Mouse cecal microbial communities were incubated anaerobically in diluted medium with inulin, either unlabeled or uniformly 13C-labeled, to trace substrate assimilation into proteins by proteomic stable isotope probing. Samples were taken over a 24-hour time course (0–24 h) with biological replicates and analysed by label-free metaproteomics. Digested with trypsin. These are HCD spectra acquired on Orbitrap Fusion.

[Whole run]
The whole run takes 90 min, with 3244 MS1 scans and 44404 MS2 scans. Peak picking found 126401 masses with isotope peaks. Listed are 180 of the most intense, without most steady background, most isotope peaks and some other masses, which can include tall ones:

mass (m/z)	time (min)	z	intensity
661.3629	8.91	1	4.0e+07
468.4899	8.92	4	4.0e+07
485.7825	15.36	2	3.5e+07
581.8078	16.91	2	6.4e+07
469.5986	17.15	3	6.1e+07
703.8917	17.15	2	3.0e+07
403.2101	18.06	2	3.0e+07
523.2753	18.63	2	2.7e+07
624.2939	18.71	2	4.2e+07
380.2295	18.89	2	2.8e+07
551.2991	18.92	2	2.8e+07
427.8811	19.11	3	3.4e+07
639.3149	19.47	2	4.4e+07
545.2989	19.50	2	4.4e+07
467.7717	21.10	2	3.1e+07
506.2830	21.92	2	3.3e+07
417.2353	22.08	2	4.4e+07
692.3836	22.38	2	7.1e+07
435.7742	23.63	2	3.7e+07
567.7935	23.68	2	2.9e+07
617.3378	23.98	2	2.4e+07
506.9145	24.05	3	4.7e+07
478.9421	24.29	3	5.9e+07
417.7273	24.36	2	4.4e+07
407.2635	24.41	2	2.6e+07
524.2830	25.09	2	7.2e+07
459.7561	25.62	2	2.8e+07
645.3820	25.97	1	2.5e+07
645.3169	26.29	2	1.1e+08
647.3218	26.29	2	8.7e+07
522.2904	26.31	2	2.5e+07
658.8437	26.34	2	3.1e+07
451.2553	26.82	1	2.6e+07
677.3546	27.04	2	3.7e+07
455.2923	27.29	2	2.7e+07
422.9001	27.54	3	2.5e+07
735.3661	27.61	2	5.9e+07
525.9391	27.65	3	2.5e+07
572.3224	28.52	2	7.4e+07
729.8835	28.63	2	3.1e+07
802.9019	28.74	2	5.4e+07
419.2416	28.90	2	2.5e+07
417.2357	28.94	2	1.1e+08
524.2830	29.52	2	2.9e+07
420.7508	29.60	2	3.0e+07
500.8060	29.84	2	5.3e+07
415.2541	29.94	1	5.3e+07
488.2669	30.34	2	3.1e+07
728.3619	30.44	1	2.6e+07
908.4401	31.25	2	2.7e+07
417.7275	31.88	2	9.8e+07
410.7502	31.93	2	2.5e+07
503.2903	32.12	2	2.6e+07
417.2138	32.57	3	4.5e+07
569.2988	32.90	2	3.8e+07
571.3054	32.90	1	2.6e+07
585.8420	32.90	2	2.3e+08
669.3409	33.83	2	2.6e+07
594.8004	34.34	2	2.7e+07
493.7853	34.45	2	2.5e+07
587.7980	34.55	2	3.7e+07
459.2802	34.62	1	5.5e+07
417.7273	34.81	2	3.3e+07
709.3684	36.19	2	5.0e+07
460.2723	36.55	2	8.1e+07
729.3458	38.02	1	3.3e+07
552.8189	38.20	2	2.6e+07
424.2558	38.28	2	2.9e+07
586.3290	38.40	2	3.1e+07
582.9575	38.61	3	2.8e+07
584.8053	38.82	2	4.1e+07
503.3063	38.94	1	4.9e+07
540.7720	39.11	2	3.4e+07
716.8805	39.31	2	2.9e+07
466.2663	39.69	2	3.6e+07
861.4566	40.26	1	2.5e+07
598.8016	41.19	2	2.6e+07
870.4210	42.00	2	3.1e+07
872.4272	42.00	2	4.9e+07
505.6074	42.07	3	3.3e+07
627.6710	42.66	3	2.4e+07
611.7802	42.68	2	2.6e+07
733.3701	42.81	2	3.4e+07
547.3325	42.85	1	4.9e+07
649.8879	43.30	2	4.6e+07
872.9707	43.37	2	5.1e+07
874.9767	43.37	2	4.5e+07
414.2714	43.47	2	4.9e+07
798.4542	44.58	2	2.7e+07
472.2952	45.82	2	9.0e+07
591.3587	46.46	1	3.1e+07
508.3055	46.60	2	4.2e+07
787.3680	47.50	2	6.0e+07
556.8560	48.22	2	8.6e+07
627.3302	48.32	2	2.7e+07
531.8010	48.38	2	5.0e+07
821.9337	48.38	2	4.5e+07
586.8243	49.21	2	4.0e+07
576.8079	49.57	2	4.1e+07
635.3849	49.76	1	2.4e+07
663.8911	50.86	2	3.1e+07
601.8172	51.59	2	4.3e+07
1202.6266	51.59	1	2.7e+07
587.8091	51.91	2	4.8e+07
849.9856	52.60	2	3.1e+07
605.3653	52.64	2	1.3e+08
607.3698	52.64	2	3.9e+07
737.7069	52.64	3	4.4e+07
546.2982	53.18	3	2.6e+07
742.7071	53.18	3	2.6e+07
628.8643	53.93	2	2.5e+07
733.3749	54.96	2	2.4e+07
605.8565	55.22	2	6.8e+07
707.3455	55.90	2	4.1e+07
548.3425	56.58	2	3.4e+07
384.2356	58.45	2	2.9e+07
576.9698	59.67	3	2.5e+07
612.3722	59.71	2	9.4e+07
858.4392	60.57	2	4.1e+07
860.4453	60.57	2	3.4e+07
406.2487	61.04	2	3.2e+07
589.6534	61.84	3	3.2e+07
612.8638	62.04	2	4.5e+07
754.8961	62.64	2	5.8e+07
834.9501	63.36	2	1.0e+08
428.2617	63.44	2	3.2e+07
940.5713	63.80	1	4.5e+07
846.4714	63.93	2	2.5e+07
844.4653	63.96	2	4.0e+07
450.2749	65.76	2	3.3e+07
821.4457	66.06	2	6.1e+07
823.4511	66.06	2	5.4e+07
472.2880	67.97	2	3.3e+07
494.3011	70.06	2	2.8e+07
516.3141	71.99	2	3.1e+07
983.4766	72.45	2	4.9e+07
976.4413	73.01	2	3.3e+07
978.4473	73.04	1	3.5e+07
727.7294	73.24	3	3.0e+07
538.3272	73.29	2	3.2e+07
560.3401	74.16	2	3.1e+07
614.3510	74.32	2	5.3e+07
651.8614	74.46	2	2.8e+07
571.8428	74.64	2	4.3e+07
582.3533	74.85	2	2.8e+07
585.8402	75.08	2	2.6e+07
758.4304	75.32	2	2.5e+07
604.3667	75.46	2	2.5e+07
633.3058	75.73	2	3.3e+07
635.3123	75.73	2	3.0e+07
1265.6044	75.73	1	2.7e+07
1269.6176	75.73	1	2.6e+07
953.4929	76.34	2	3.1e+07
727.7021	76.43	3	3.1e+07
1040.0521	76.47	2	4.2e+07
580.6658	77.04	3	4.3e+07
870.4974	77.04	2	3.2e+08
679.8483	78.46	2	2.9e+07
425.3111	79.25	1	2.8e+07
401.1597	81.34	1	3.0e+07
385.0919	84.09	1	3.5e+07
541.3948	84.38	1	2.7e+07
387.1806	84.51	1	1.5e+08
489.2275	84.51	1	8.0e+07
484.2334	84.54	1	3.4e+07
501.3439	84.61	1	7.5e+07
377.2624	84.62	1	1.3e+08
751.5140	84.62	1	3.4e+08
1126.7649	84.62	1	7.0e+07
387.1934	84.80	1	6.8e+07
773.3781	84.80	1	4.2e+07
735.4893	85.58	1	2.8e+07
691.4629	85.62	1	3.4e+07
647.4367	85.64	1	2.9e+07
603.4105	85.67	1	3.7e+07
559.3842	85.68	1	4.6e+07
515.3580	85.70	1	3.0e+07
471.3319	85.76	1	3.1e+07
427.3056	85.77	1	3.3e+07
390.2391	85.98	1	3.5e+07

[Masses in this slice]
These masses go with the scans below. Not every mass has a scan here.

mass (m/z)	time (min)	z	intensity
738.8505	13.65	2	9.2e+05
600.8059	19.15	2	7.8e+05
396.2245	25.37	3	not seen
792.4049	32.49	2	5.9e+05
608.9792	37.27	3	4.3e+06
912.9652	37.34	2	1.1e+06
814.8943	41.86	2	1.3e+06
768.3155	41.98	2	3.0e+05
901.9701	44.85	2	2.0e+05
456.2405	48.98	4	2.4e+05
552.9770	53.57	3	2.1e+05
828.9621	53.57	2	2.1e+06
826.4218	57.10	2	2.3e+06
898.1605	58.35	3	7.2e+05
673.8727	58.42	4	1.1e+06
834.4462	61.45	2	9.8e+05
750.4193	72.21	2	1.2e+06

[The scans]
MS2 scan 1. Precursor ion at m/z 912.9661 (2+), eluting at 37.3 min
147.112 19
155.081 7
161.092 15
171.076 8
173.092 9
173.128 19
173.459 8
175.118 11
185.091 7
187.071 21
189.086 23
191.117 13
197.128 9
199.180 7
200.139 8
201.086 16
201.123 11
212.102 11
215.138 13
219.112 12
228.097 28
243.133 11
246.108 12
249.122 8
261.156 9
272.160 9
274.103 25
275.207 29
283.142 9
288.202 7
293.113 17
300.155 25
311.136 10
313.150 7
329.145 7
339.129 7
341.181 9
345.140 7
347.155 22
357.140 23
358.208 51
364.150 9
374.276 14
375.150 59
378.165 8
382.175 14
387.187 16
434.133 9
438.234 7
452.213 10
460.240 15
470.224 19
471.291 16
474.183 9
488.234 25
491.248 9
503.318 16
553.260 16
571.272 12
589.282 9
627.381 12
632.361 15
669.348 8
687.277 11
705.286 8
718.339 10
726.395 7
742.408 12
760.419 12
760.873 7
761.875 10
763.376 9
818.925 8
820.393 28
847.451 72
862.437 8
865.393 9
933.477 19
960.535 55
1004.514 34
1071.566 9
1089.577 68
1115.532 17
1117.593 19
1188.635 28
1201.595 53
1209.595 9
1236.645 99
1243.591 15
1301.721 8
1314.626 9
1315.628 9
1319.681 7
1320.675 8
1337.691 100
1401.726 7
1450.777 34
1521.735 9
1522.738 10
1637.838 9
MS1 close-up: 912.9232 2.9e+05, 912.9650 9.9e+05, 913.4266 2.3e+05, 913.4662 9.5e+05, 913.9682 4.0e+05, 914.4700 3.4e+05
Proposed sequence: TSGELTFEISQEEVKK
Estimated confidence: confident
Labelled peaks: 147.112 y1; 161.092 a2; 171.076 b2-H2O; 173.128 int IS-CO; 187.071 int GE; 189.086 b2; 197.128 int LT-H2O; 201.123 int IS; 215.138 int LT; 228.097 b3-H2O; 243.133 int EL; 246.108 b3; 249.122 int TF; 274.103 int SGE; 275.207 y2; 300.155 int GEL; 345.140 int SQE; 347.155 a4; 357.140 b4-H2O; 374.276 y3; 375.150 b4; 378.165 int TFE; 387.187 int SGEL; 460.240 a5; 470.224 b5-H2O; 474.183 int SQEE; 488.234 b5; 491.248 int ELTF; 503.318 y4; 571.272 b6-H2O; 589.282 b6; 632.361 y5; 669.348 y11++; 718.339 b7-H2O; 742.408 y6-H2O; 760.419 y6; 818.925 y14++; 847.451 y7; 862.437 y15++; 865.393 b8; 960.535 y8; 1071.566 y9-H2O; 1089.577 y9; 1236.645 y10; 1319.681 y11-H2O; 1320.675 y11-NH3; 1337.691 y11; 1450.777 y12

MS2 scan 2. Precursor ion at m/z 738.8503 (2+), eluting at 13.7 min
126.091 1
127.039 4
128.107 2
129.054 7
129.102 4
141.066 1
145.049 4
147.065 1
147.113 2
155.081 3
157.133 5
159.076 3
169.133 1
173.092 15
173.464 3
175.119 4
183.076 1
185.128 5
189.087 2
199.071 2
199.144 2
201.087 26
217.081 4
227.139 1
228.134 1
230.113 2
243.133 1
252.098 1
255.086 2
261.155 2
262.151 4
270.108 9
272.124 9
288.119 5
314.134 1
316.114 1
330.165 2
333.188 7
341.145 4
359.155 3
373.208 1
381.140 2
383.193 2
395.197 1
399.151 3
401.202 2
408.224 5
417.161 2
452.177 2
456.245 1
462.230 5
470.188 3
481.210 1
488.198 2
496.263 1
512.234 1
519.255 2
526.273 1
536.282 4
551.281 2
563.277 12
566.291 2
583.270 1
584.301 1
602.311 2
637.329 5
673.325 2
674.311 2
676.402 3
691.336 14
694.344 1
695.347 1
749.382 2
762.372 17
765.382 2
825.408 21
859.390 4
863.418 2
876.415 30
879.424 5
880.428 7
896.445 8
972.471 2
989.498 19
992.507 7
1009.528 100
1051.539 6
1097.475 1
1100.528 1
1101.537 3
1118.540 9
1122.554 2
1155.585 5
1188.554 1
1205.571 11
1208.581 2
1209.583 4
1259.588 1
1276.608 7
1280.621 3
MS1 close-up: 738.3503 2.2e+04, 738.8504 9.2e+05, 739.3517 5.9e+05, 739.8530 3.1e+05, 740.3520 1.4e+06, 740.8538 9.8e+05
Proposed sequence: AEASELNAQTEASR
Estimated confidence: confident
Labelled peaks: 141.066 int AS-H2O; 159.076 int AS; 173.092 a2; 175.119 y1; 183.076 b2-H2O; 189.087 int SE-CO; 199.071 int SE-H2O; 201.087 b2; 217.081 int SE; 228.134 int LN; 230.113 int QT; 243.133 int EL; 262.151 y2; 270.108 int EAS-H2O; 272.124 b3; 288.119 int EAS; 330.165 int SEL; 333.188 y3; 341.145 b4-H2O; 359.155 b4; 401.202 int ASEL; 417.161 int EASE; 462.230 y4; 470.188 b5-H2O; 488.198 b5; 563.277 y5; 583.270 b6-H2O; 673.325 y6-H2O; 674.311 y6-NH3; 691.336 y6; 762.372 y7; 859.390 y8-NH3; 876.415 y8; 972.471 y9-NH3; 989.498 y9; 1100.528 y10-H2O; 1118.540 y10; 1188.554 y11-NH3; 1205.571 y11; 1259.588 y12-NH3; 1276.608 y12

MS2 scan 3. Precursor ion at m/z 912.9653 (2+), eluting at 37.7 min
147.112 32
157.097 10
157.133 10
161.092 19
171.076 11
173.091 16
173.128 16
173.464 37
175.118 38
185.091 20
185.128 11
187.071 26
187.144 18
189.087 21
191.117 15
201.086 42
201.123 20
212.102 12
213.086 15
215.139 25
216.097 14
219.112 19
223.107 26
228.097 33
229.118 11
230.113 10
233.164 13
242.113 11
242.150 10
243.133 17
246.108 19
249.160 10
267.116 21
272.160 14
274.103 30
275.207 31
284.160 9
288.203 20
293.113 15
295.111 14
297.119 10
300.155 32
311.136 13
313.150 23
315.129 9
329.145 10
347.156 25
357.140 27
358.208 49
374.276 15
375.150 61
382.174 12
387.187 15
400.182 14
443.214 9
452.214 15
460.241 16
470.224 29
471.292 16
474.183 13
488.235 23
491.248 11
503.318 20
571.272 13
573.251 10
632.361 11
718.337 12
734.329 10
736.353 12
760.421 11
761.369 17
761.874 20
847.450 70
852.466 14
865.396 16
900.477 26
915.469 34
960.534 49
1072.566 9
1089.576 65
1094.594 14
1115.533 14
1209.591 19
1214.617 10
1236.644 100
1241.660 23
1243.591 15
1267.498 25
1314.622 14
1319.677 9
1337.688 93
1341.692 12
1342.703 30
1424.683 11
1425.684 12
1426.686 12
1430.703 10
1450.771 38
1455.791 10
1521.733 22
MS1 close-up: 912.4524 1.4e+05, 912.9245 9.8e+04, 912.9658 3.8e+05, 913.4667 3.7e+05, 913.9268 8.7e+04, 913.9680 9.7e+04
The same precursor as scan 1 and at about the same time. Shared peaks include scan 1's y5, y6, y7, y8, y9, y10, y11 and y12.
Proposed sequence: TSGELTFEISQEEVKK
Estimated confidence: confident
Labelled peaks: 147.112 y1; 161.092 a2; 171.076 b2-H2O; 173.128 int IS-CO; 187.071 int GE; 187.144 int LT-CO; 189.087 b2; 201.123 int IS; 215.139 int LT; 216.097 int SQ; 228.097 b3-H2O; 229.118 int EV; 243.133 int EL; 246.108 b3; 274.103 int SGE; 275.207 y2; 300.155 int GEL; 347.156 a4; 357.140 b4-H2O; 374.276 y3; 375.150 b4; 387.187 int SGEL; 460.241 a5; 470.224 b5-H2O; 474.183 int SQEE; 488.235 b5; 491.248 int ELTF; 503.318 y4; 571.272 b6-H2O; 632.361 y5; 718.337 b7-H2O; 736.353 b7; 760.421 y6; 847.450 y7; 865.396 b8; 960.534 y8; 1089.576 y9; 1236.644 y10; 1319.677 y11-H2O; 1337.688 y11; 1450.771 y12

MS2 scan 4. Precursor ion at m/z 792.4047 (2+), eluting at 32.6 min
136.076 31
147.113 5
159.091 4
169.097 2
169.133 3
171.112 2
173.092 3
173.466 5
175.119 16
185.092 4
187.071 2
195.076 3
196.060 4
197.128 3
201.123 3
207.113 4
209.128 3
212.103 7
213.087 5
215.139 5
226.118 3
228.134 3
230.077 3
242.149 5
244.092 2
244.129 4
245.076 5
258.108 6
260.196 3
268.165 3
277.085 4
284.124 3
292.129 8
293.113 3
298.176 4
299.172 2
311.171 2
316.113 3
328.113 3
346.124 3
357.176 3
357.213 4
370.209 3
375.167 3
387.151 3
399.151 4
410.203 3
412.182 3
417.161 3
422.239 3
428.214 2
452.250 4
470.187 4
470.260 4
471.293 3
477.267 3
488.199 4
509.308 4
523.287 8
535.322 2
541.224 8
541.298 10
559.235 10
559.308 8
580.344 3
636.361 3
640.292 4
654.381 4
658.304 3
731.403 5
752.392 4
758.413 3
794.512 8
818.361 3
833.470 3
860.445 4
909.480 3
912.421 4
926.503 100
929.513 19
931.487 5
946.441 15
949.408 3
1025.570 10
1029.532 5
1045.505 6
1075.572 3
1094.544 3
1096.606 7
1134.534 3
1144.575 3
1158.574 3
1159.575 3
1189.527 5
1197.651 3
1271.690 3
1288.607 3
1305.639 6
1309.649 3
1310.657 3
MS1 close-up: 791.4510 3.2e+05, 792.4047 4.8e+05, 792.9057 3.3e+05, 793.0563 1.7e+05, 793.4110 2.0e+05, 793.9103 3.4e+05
Proposed sequence: AADETAVPAGGALAVDR
Estimated confidence: fairly confident
Labelled peaks: 175.119 y1; 226.118 int PAG; 242.149 int GAL; 258.108 b3; 268.165 int AVP; 299.172 int GGAL; 316.113 int ADE; 328.113 int DET-H2O; 346.124 int DET; 387.151 b4; 417.161 int ADET; 470.187 b5-H2O; 488.199 b5; 541.224 b6-H2O; 559.235 b6; 640.292 b7-H2O; 658.304 b7; 758.413 y8; 909.480 y10-NH3; 926.503 y10; 1025.570 y11; 1096.606 y12; 1197.651 y13

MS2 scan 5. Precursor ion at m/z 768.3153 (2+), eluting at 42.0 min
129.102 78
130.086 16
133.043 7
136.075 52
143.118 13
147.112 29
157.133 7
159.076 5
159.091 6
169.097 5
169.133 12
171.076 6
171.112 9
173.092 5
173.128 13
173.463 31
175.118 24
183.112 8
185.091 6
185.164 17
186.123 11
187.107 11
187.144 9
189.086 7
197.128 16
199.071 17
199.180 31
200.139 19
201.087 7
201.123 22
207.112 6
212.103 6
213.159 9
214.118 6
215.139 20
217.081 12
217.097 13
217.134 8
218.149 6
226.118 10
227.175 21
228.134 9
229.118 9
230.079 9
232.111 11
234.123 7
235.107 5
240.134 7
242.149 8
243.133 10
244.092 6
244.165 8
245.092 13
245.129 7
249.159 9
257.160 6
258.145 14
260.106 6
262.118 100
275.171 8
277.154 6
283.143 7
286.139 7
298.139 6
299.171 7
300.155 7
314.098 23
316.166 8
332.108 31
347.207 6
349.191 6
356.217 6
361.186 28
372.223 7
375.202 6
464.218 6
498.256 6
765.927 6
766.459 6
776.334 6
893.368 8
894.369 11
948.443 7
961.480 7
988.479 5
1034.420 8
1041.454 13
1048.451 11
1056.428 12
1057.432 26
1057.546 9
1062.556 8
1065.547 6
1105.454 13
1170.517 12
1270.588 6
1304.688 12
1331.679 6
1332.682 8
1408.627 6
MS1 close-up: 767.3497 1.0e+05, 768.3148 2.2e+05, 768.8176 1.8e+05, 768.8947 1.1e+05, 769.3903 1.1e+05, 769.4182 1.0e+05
Proposed sequence: DTDVAEEMM[Oxidation]SYTK
Estimated confidence: tentative
Alternative assignments: DTDVAEEM[Oxidation]MSYTK [tentative]
Positional isomers that this scan does not fully resolve.
Labelled peaks (best match): 129.102 y1-H2O; 130.086 y1-NH3; 136.075 Imm-Y; 147.112 y1; 189.086 a2; 199.071 b2-H2O; 217.081 b2; 314.098 b3-H2O; 332.108 b3; 498.256 y4; 776.334 y6; 1034.420 y8; 1041.454 y9-CH4SO; 1105.454 y9

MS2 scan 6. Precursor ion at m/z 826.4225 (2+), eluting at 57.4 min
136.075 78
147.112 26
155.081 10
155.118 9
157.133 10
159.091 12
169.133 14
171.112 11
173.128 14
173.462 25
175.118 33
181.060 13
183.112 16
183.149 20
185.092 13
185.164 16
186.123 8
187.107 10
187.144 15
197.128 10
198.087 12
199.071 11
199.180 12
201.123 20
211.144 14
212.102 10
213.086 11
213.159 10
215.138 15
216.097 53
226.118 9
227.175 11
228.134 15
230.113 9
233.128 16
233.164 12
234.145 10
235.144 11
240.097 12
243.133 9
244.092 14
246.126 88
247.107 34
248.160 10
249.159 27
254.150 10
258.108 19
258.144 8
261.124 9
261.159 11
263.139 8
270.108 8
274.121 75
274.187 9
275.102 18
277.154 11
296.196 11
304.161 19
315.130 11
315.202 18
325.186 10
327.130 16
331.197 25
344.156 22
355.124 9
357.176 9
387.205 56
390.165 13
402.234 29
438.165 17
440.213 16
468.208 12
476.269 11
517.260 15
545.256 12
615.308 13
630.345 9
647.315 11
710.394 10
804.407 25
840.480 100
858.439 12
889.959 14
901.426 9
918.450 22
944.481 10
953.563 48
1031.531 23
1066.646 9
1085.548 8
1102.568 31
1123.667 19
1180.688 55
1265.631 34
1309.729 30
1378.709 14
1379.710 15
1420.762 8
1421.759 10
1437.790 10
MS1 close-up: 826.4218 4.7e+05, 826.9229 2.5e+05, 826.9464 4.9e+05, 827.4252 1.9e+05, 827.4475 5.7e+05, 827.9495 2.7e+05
Proposed sequence: C[Carbamidomethyl]LLYALNGGVDEVTK
Estimated confidence: confident
Labelled peaks: 136.075 Imm-Y; 147.112 y1; 246.126 a2; 248.160 y2; 274.121 b2; 387.205 b3; 476.269 y4; 804.407 y8; 901.426 y9-NH3; 918.450 y9; 1031.531 y10; 1085.548 y11-NH3; 1102.568 y11; 1265.631 y12; 1378.709 y13; 1379.710 y13 iso1
Probably mixed in: SQQEGGILPLLDSPAK (2+), giving 216.097 b2; 315.202 y3; 344.156 b3; 402.234 y4; 517.260 y5; 630.345 y6; 840.480 y8; 953.563 y9; 1066.646 y10; 1123.667 y11; 1180.688 y12; 1309.729 y13; 1437.790 y14

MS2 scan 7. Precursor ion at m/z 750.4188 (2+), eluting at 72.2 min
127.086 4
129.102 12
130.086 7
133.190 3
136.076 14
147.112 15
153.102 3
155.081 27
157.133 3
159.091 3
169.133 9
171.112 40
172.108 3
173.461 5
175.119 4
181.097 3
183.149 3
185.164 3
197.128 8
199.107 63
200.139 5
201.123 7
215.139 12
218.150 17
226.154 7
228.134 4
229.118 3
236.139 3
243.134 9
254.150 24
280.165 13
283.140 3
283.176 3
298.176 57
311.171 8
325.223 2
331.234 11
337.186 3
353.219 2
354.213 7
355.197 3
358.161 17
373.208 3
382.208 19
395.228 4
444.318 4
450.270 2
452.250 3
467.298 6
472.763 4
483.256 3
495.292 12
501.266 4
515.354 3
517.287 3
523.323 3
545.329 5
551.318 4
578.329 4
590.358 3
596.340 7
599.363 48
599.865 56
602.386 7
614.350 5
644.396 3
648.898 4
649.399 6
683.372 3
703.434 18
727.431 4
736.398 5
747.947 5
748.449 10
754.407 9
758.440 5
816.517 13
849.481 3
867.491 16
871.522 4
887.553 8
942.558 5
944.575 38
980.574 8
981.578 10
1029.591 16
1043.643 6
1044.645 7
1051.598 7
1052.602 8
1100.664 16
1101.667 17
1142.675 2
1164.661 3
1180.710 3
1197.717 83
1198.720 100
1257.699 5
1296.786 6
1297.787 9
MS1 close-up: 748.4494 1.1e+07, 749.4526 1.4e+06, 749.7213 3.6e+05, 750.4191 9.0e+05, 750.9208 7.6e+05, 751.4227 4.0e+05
Proposed sequence: LEDISALNVGDLIK
Estimated confidence: fairly confident
Labelled peaks: 129.102 y1-H2O; 130.086 y1-NH3; 147.112 y1; 215.139 a2; 243.134 b2; 358.161 b3; 545.329 y5; 644.396 y6; 758.440 y7; 871.522 y8; 942.558 y9; 1029.591 y10; 1142.675 y11; 1257.699 y12

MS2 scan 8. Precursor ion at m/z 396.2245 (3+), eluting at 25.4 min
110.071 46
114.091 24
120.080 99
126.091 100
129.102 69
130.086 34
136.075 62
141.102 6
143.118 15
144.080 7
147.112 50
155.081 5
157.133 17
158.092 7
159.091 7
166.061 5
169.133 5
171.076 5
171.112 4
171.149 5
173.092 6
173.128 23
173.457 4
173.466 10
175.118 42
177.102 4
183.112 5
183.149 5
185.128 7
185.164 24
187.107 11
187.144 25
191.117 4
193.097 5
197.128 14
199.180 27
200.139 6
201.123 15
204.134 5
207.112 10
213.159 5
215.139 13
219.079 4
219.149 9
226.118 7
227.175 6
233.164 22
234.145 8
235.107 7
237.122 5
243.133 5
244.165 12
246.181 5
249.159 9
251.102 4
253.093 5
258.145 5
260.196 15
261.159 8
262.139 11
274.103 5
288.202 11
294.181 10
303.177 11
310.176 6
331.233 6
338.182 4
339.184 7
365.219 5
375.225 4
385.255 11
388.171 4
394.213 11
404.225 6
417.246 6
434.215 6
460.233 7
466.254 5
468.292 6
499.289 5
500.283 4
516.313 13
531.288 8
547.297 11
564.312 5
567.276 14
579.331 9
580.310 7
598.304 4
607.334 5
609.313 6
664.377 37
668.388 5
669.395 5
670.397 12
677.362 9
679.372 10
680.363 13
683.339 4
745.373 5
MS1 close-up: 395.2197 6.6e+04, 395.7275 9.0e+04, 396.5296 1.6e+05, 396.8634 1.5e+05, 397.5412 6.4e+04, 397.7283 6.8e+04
Proposed sequence: not identified

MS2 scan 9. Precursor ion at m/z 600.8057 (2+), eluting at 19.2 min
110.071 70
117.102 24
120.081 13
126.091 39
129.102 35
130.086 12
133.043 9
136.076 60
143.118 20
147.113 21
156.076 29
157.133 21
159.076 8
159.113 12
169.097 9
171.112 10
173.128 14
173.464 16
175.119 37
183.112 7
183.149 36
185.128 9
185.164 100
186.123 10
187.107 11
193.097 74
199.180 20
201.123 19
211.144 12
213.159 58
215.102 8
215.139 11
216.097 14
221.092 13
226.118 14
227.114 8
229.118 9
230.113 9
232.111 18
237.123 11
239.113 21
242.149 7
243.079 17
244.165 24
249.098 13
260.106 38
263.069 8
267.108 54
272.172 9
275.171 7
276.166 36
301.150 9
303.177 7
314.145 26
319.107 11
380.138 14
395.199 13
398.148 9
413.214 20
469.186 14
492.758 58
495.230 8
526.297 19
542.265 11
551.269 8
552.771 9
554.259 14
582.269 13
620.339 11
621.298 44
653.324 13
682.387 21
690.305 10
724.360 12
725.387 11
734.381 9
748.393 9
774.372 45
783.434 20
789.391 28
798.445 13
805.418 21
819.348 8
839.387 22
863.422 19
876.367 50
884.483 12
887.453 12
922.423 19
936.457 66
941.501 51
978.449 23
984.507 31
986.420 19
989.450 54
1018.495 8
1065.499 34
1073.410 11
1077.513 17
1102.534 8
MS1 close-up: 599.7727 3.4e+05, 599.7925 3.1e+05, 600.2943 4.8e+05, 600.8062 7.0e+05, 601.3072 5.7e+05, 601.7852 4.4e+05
Proposed sequence: VC[Carbamidomethyl]GTTGVIVSAH
Estimated confidence: confident
Labelled peaks: 110.071 Imm-H; 133.043 Imm-C(cam); 156.076 y1; 227.114 y2; 232.111 a2; 260.106 b2; 314.145 y3; 395.199 y4-H2O; 413.214 y4; 526.297 y5; 542.265 y11-H2O++; 551.269 y11++; 682.387 y7; 783.434 y8; 884.483 y9; 941.501 y10

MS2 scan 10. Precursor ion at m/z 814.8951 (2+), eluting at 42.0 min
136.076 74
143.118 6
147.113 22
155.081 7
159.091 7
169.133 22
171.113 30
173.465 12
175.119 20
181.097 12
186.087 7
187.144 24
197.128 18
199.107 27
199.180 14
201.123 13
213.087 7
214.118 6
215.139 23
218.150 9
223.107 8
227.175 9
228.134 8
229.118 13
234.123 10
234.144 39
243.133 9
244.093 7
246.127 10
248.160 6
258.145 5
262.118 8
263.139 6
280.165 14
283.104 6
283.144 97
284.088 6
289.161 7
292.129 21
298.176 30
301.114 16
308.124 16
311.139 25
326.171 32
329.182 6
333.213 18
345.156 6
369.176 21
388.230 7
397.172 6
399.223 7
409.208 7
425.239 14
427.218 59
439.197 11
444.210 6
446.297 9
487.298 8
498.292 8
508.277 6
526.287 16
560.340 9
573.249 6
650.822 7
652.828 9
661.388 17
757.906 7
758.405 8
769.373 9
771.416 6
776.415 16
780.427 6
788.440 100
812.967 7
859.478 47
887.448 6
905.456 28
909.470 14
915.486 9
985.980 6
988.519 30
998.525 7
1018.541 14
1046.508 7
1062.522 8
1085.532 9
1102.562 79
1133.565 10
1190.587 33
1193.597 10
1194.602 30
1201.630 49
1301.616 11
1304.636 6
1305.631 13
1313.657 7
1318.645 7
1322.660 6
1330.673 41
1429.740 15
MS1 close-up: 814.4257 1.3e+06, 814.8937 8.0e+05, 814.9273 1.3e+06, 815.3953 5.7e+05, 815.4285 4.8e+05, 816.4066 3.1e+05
Proposed sequence: FYQGDIEDTNLVSK
Estimated confidence: confident
Labelled peaks: 136.076 Imm-Y; 147.113 y1; 234.144 y2; 283.144 a2; 301.114 int QGD; 311.139 b2; 329.182 int TNL; 333.213 y3; 439.197 b3; 444.210 int DTNL; 446.297 y4; 560.340 y5; 650.822 y12-H2O++; 661.388 y6; 758.405 y7-H2O; 776.415 y7; 887.448 y8-H2O; 905.456 y8; 1018.541 y9; 1133.565 y10; 1190.587 y11; 1301.616 y12-NH3; 1318.645 y12

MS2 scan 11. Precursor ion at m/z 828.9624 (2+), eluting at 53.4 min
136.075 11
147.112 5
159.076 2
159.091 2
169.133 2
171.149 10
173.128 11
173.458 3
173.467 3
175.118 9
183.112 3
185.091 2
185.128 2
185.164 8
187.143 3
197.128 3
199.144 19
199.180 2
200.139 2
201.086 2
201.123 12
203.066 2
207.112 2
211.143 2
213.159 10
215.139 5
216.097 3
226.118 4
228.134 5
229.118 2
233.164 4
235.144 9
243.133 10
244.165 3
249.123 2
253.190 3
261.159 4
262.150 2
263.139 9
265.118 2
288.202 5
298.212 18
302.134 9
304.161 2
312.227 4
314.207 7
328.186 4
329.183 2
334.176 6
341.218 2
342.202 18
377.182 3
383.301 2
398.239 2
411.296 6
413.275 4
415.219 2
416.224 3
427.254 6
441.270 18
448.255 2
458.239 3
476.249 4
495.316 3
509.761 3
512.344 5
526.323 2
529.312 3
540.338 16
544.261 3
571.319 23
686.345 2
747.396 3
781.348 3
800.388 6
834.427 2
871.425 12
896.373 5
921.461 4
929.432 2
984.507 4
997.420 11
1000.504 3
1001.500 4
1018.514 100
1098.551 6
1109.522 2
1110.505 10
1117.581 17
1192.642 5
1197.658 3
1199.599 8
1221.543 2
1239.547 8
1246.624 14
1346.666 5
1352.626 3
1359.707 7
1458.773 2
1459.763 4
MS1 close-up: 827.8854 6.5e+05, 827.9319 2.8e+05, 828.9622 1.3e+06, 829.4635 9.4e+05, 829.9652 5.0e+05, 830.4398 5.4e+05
Proposed sequence: VVVLEVPSSGSVSELR
Estimated confidence: confident
Labelled peaks: 171.149 a2; 175.118 y1; 199.144 b2; 288.202 y2; 298.212 b3; 312.227 int VVL; 342.202 int VLE; 383.301 a4; 411.296 b4; 441.270 int VVLE; 509.761 y10++; 512.344 a5; 540.338 b5; 747.396 y7; 834.427 y8; 921.461 y9; 1000.504 y10-H2O; 1018.514 y10; 1117.581 y11; 1246.624 y12; 1359.707 y13; 1458.773 y14

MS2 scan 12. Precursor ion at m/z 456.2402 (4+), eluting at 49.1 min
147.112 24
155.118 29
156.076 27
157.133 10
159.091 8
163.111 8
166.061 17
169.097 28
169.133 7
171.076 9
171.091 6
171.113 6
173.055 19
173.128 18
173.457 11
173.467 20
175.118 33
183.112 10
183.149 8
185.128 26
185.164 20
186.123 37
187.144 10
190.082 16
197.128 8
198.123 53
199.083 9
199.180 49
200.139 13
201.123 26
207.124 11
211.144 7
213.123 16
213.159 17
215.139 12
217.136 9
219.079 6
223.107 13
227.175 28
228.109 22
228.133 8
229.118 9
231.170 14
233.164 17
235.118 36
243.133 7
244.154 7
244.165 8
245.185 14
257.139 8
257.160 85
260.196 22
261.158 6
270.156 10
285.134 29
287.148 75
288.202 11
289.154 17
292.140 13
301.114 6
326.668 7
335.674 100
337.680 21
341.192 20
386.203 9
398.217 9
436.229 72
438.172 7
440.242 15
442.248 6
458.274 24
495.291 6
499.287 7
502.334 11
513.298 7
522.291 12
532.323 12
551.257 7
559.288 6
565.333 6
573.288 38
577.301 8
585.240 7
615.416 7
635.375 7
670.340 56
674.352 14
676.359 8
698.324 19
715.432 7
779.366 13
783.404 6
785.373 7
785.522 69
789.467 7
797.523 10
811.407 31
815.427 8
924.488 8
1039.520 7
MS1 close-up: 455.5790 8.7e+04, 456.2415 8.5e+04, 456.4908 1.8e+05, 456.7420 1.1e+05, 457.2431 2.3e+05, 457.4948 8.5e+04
Proposed sequence: ILFHGENILDPHFNR
Estimated confidence: confident
Labelled peaks: 175.118 y1; 199.180 a2; 227.175 b2; 287.148 y4++; 301.114 int GEN; 335.674 y5++; 398.217 int LFH; 436.229 y3; 438.172 int HGEN; 573.288 y4; 670.340 y5; 785.373 y6; 811.407 b7; 924.488 b8

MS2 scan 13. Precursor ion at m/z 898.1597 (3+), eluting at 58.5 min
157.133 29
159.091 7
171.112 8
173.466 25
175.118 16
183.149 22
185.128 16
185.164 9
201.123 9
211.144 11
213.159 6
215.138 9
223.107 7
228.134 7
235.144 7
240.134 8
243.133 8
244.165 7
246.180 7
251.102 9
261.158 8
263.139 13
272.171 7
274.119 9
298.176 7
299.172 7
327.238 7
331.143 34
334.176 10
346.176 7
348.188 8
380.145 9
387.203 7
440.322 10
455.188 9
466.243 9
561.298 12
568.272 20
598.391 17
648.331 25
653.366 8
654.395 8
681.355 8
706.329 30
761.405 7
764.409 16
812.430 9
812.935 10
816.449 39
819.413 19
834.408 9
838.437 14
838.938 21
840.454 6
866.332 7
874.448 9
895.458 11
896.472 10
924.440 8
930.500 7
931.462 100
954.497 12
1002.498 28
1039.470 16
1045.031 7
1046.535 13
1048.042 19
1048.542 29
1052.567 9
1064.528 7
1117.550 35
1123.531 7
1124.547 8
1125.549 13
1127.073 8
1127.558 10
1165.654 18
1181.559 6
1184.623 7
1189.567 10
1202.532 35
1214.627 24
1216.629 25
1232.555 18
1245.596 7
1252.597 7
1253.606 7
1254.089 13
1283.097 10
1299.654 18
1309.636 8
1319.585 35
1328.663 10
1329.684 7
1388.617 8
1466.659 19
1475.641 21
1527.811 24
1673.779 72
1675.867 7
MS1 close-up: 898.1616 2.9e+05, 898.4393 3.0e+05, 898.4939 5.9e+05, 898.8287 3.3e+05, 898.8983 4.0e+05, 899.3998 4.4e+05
Proposed sequence: KVVISAPAGNDLPTIVYNVNHETLK
Estimated confidence: fairly confident
Labelled peaks: 211.144 b2-NH3; 327.238 b3; 440.322 b4; 598.391 b6; 764.409 y13++; 812.430 y14-NH3++; 812.935 y14-NH3++ iso1; 840.454 y7; 954.497 y8; 1048.042 y19++; 1048.542 y19++ iso1; 1052.567 b11; 1117.550 y9; 1127.073 y21++; 1165.654 b12; 1216.629 y10; 1527.811 y13

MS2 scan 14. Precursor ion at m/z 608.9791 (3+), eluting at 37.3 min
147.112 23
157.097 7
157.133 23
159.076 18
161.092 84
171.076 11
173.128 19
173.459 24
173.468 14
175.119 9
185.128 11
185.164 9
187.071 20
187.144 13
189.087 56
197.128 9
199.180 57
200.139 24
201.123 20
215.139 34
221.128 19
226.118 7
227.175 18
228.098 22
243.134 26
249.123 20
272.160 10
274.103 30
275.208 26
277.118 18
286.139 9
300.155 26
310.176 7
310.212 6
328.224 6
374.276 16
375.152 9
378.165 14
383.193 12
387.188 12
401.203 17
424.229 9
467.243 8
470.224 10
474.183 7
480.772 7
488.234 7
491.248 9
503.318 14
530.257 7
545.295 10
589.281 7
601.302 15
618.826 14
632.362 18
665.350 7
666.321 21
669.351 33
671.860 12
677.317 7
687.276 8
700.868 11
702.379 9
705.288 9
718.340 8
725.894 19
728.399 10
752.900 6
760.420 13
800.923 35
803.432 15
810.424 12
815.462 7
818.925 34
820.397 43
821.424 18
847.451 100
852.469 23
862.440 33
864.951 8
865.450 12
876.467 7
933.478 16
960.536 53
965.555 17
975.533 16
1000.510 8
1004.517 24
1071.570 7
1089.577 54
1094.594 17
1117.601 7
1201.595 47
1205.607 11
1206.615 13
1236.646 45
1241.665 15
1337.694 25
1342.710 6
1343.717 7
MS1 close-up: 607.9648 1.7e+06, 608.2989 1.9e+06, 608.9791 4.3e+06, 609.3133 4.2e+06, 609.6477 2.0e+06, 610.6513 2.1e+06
Same neutral mass as scan 3, at another charge and at about the same time. Recurring here: that scan's y4, y5, y6, y7, y8, y9, y10 and y11.
Proposed sequence: TSGELTFEISQEEVKK
Estimated confidence: confident
Labelled peaks: 147.112 y1; 159.076 int GE-CO; 161.092 a2; 171.076 b2-H2O; 173.128 int IS-CO; 187.071 int GE; 187.144 int LT-CO; 189.087 b2; 197.128 int LT-H2O; 201.123 int IS; 215.139 int LT; 221.128 int TF-CO; 228.098 b3-H2O; 243.134 int EL; 249.123 int TF; 274.103 int SGE; 275.208 y2; 277.118 int FE; 300.155 int GEL; 374.276 y3; 375.152 b4; 378.165 int TFE; 387.188 int SGEL; 401.203 int GELT; 424.229 y7++; 470.224 b5-H2O; 474.183 int SQEE; 480.772 y8++; 488.234 b5; 491.248 int ELTF; 503.318 y4; 545.295 y9++; 589.281 b6; 618.826 y10++; 632.362 y5; 669.351 y11++; 718.340 b7-H2O; 725.894 y12++; 760.420 y6; 818.925 y14++; 847.451 y7; 862.440 y15++; 960.536 y8; 1071.570 y9-H2O; 1089.577 y9; 1236.646 y10; 1337.694 y11

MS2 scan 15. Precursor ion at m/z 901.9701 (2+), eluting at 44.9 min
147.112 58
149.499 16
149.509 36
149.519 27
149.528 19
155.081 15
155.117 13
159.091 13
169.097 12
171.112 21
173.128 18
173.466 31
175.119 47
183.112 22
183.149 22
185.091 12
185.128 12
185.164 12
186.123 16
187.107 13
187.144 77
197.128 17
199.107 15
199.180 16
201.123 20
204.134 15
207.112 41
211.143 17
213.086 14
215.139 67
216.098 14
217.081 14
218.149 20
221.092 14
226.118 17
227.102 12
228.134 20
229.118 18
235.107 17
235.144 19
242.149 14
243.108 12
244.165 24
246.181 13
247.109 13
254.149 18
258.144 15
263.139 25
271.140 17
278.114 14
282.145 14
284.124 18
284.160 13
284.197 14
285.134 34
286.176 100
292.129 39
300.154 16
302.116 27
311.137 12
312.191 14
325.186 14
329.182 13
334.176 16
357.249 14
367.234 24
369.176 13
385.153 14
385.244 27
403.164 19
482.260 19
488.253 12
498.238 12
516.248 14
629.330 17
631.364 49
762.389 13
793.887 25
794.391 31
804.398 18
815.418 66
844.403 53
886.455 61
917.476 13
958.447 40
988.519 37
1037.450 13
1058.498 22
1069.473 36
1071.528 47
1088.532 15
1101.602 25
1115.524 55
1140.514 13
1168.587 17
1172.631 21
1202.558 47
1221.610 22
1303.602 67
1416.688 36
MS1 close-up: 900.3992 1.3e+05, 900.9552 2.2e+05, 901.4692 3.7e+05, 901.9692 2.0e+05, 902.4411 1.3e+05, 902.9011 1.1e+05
Proposed sequence: TIAVLTSGGDAPGMNAAVR selected as M+2
Estimated confidence: confident
Labelled peaks: 175.119 y1; 187.144 a2; 197.128 b2-H2O; 215.139 b2; 226.118 int APG; 242.149 int AAV; 284.124 int DAP; 284.197 int IAV; 286.176 b3; 357.249 a4; 367.234 b4-H2O; 385.244 b4; 815.418 y8; 886.455 y9; 1058.498 y11; 1115.524 y12; 1202.558 y13; 1303.602 y14; 1416.688 y15

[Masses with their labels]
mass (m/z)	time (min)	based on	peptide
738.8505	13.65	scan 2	AEASELNAQTEASR
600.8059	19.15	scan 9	VC[Carbamidomethyl]GTTGVIVSAH
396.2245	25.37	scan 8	unknown
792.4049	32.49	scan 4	AADETAVPAGGALAVDR
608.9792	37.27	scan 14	TSGELTFEISQEEVKK
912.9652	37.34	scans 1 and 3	TSGELTFEISQEEVKK
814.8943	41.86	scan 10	FYQGDIEDTNLVSK
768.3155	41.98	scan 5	DTDVAEEMM[Oxidation]SYTK (site uncertain)
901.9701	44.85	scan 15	TIAVLTSGGDAPGMNAAVR selected as M+2
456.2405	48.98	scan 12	ILFHGENILDPHFNR
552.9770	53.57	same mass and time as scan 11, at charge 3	VVVLEVPSSGSVSELR
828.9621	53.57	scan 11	VVVLEVPSSGSVSELR
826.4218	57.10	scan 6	C[Carbamidomethyl]LLYALNGGVDEVTK
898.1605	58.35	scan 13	KVVISAPAGNDLPTIVYNVNHETLK
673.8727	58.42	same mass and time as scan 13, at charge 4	KVVISAPAGNDLPTIVYNVNHETLK
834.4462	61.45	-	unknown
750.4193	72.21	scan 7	LEDISALNVGDLIK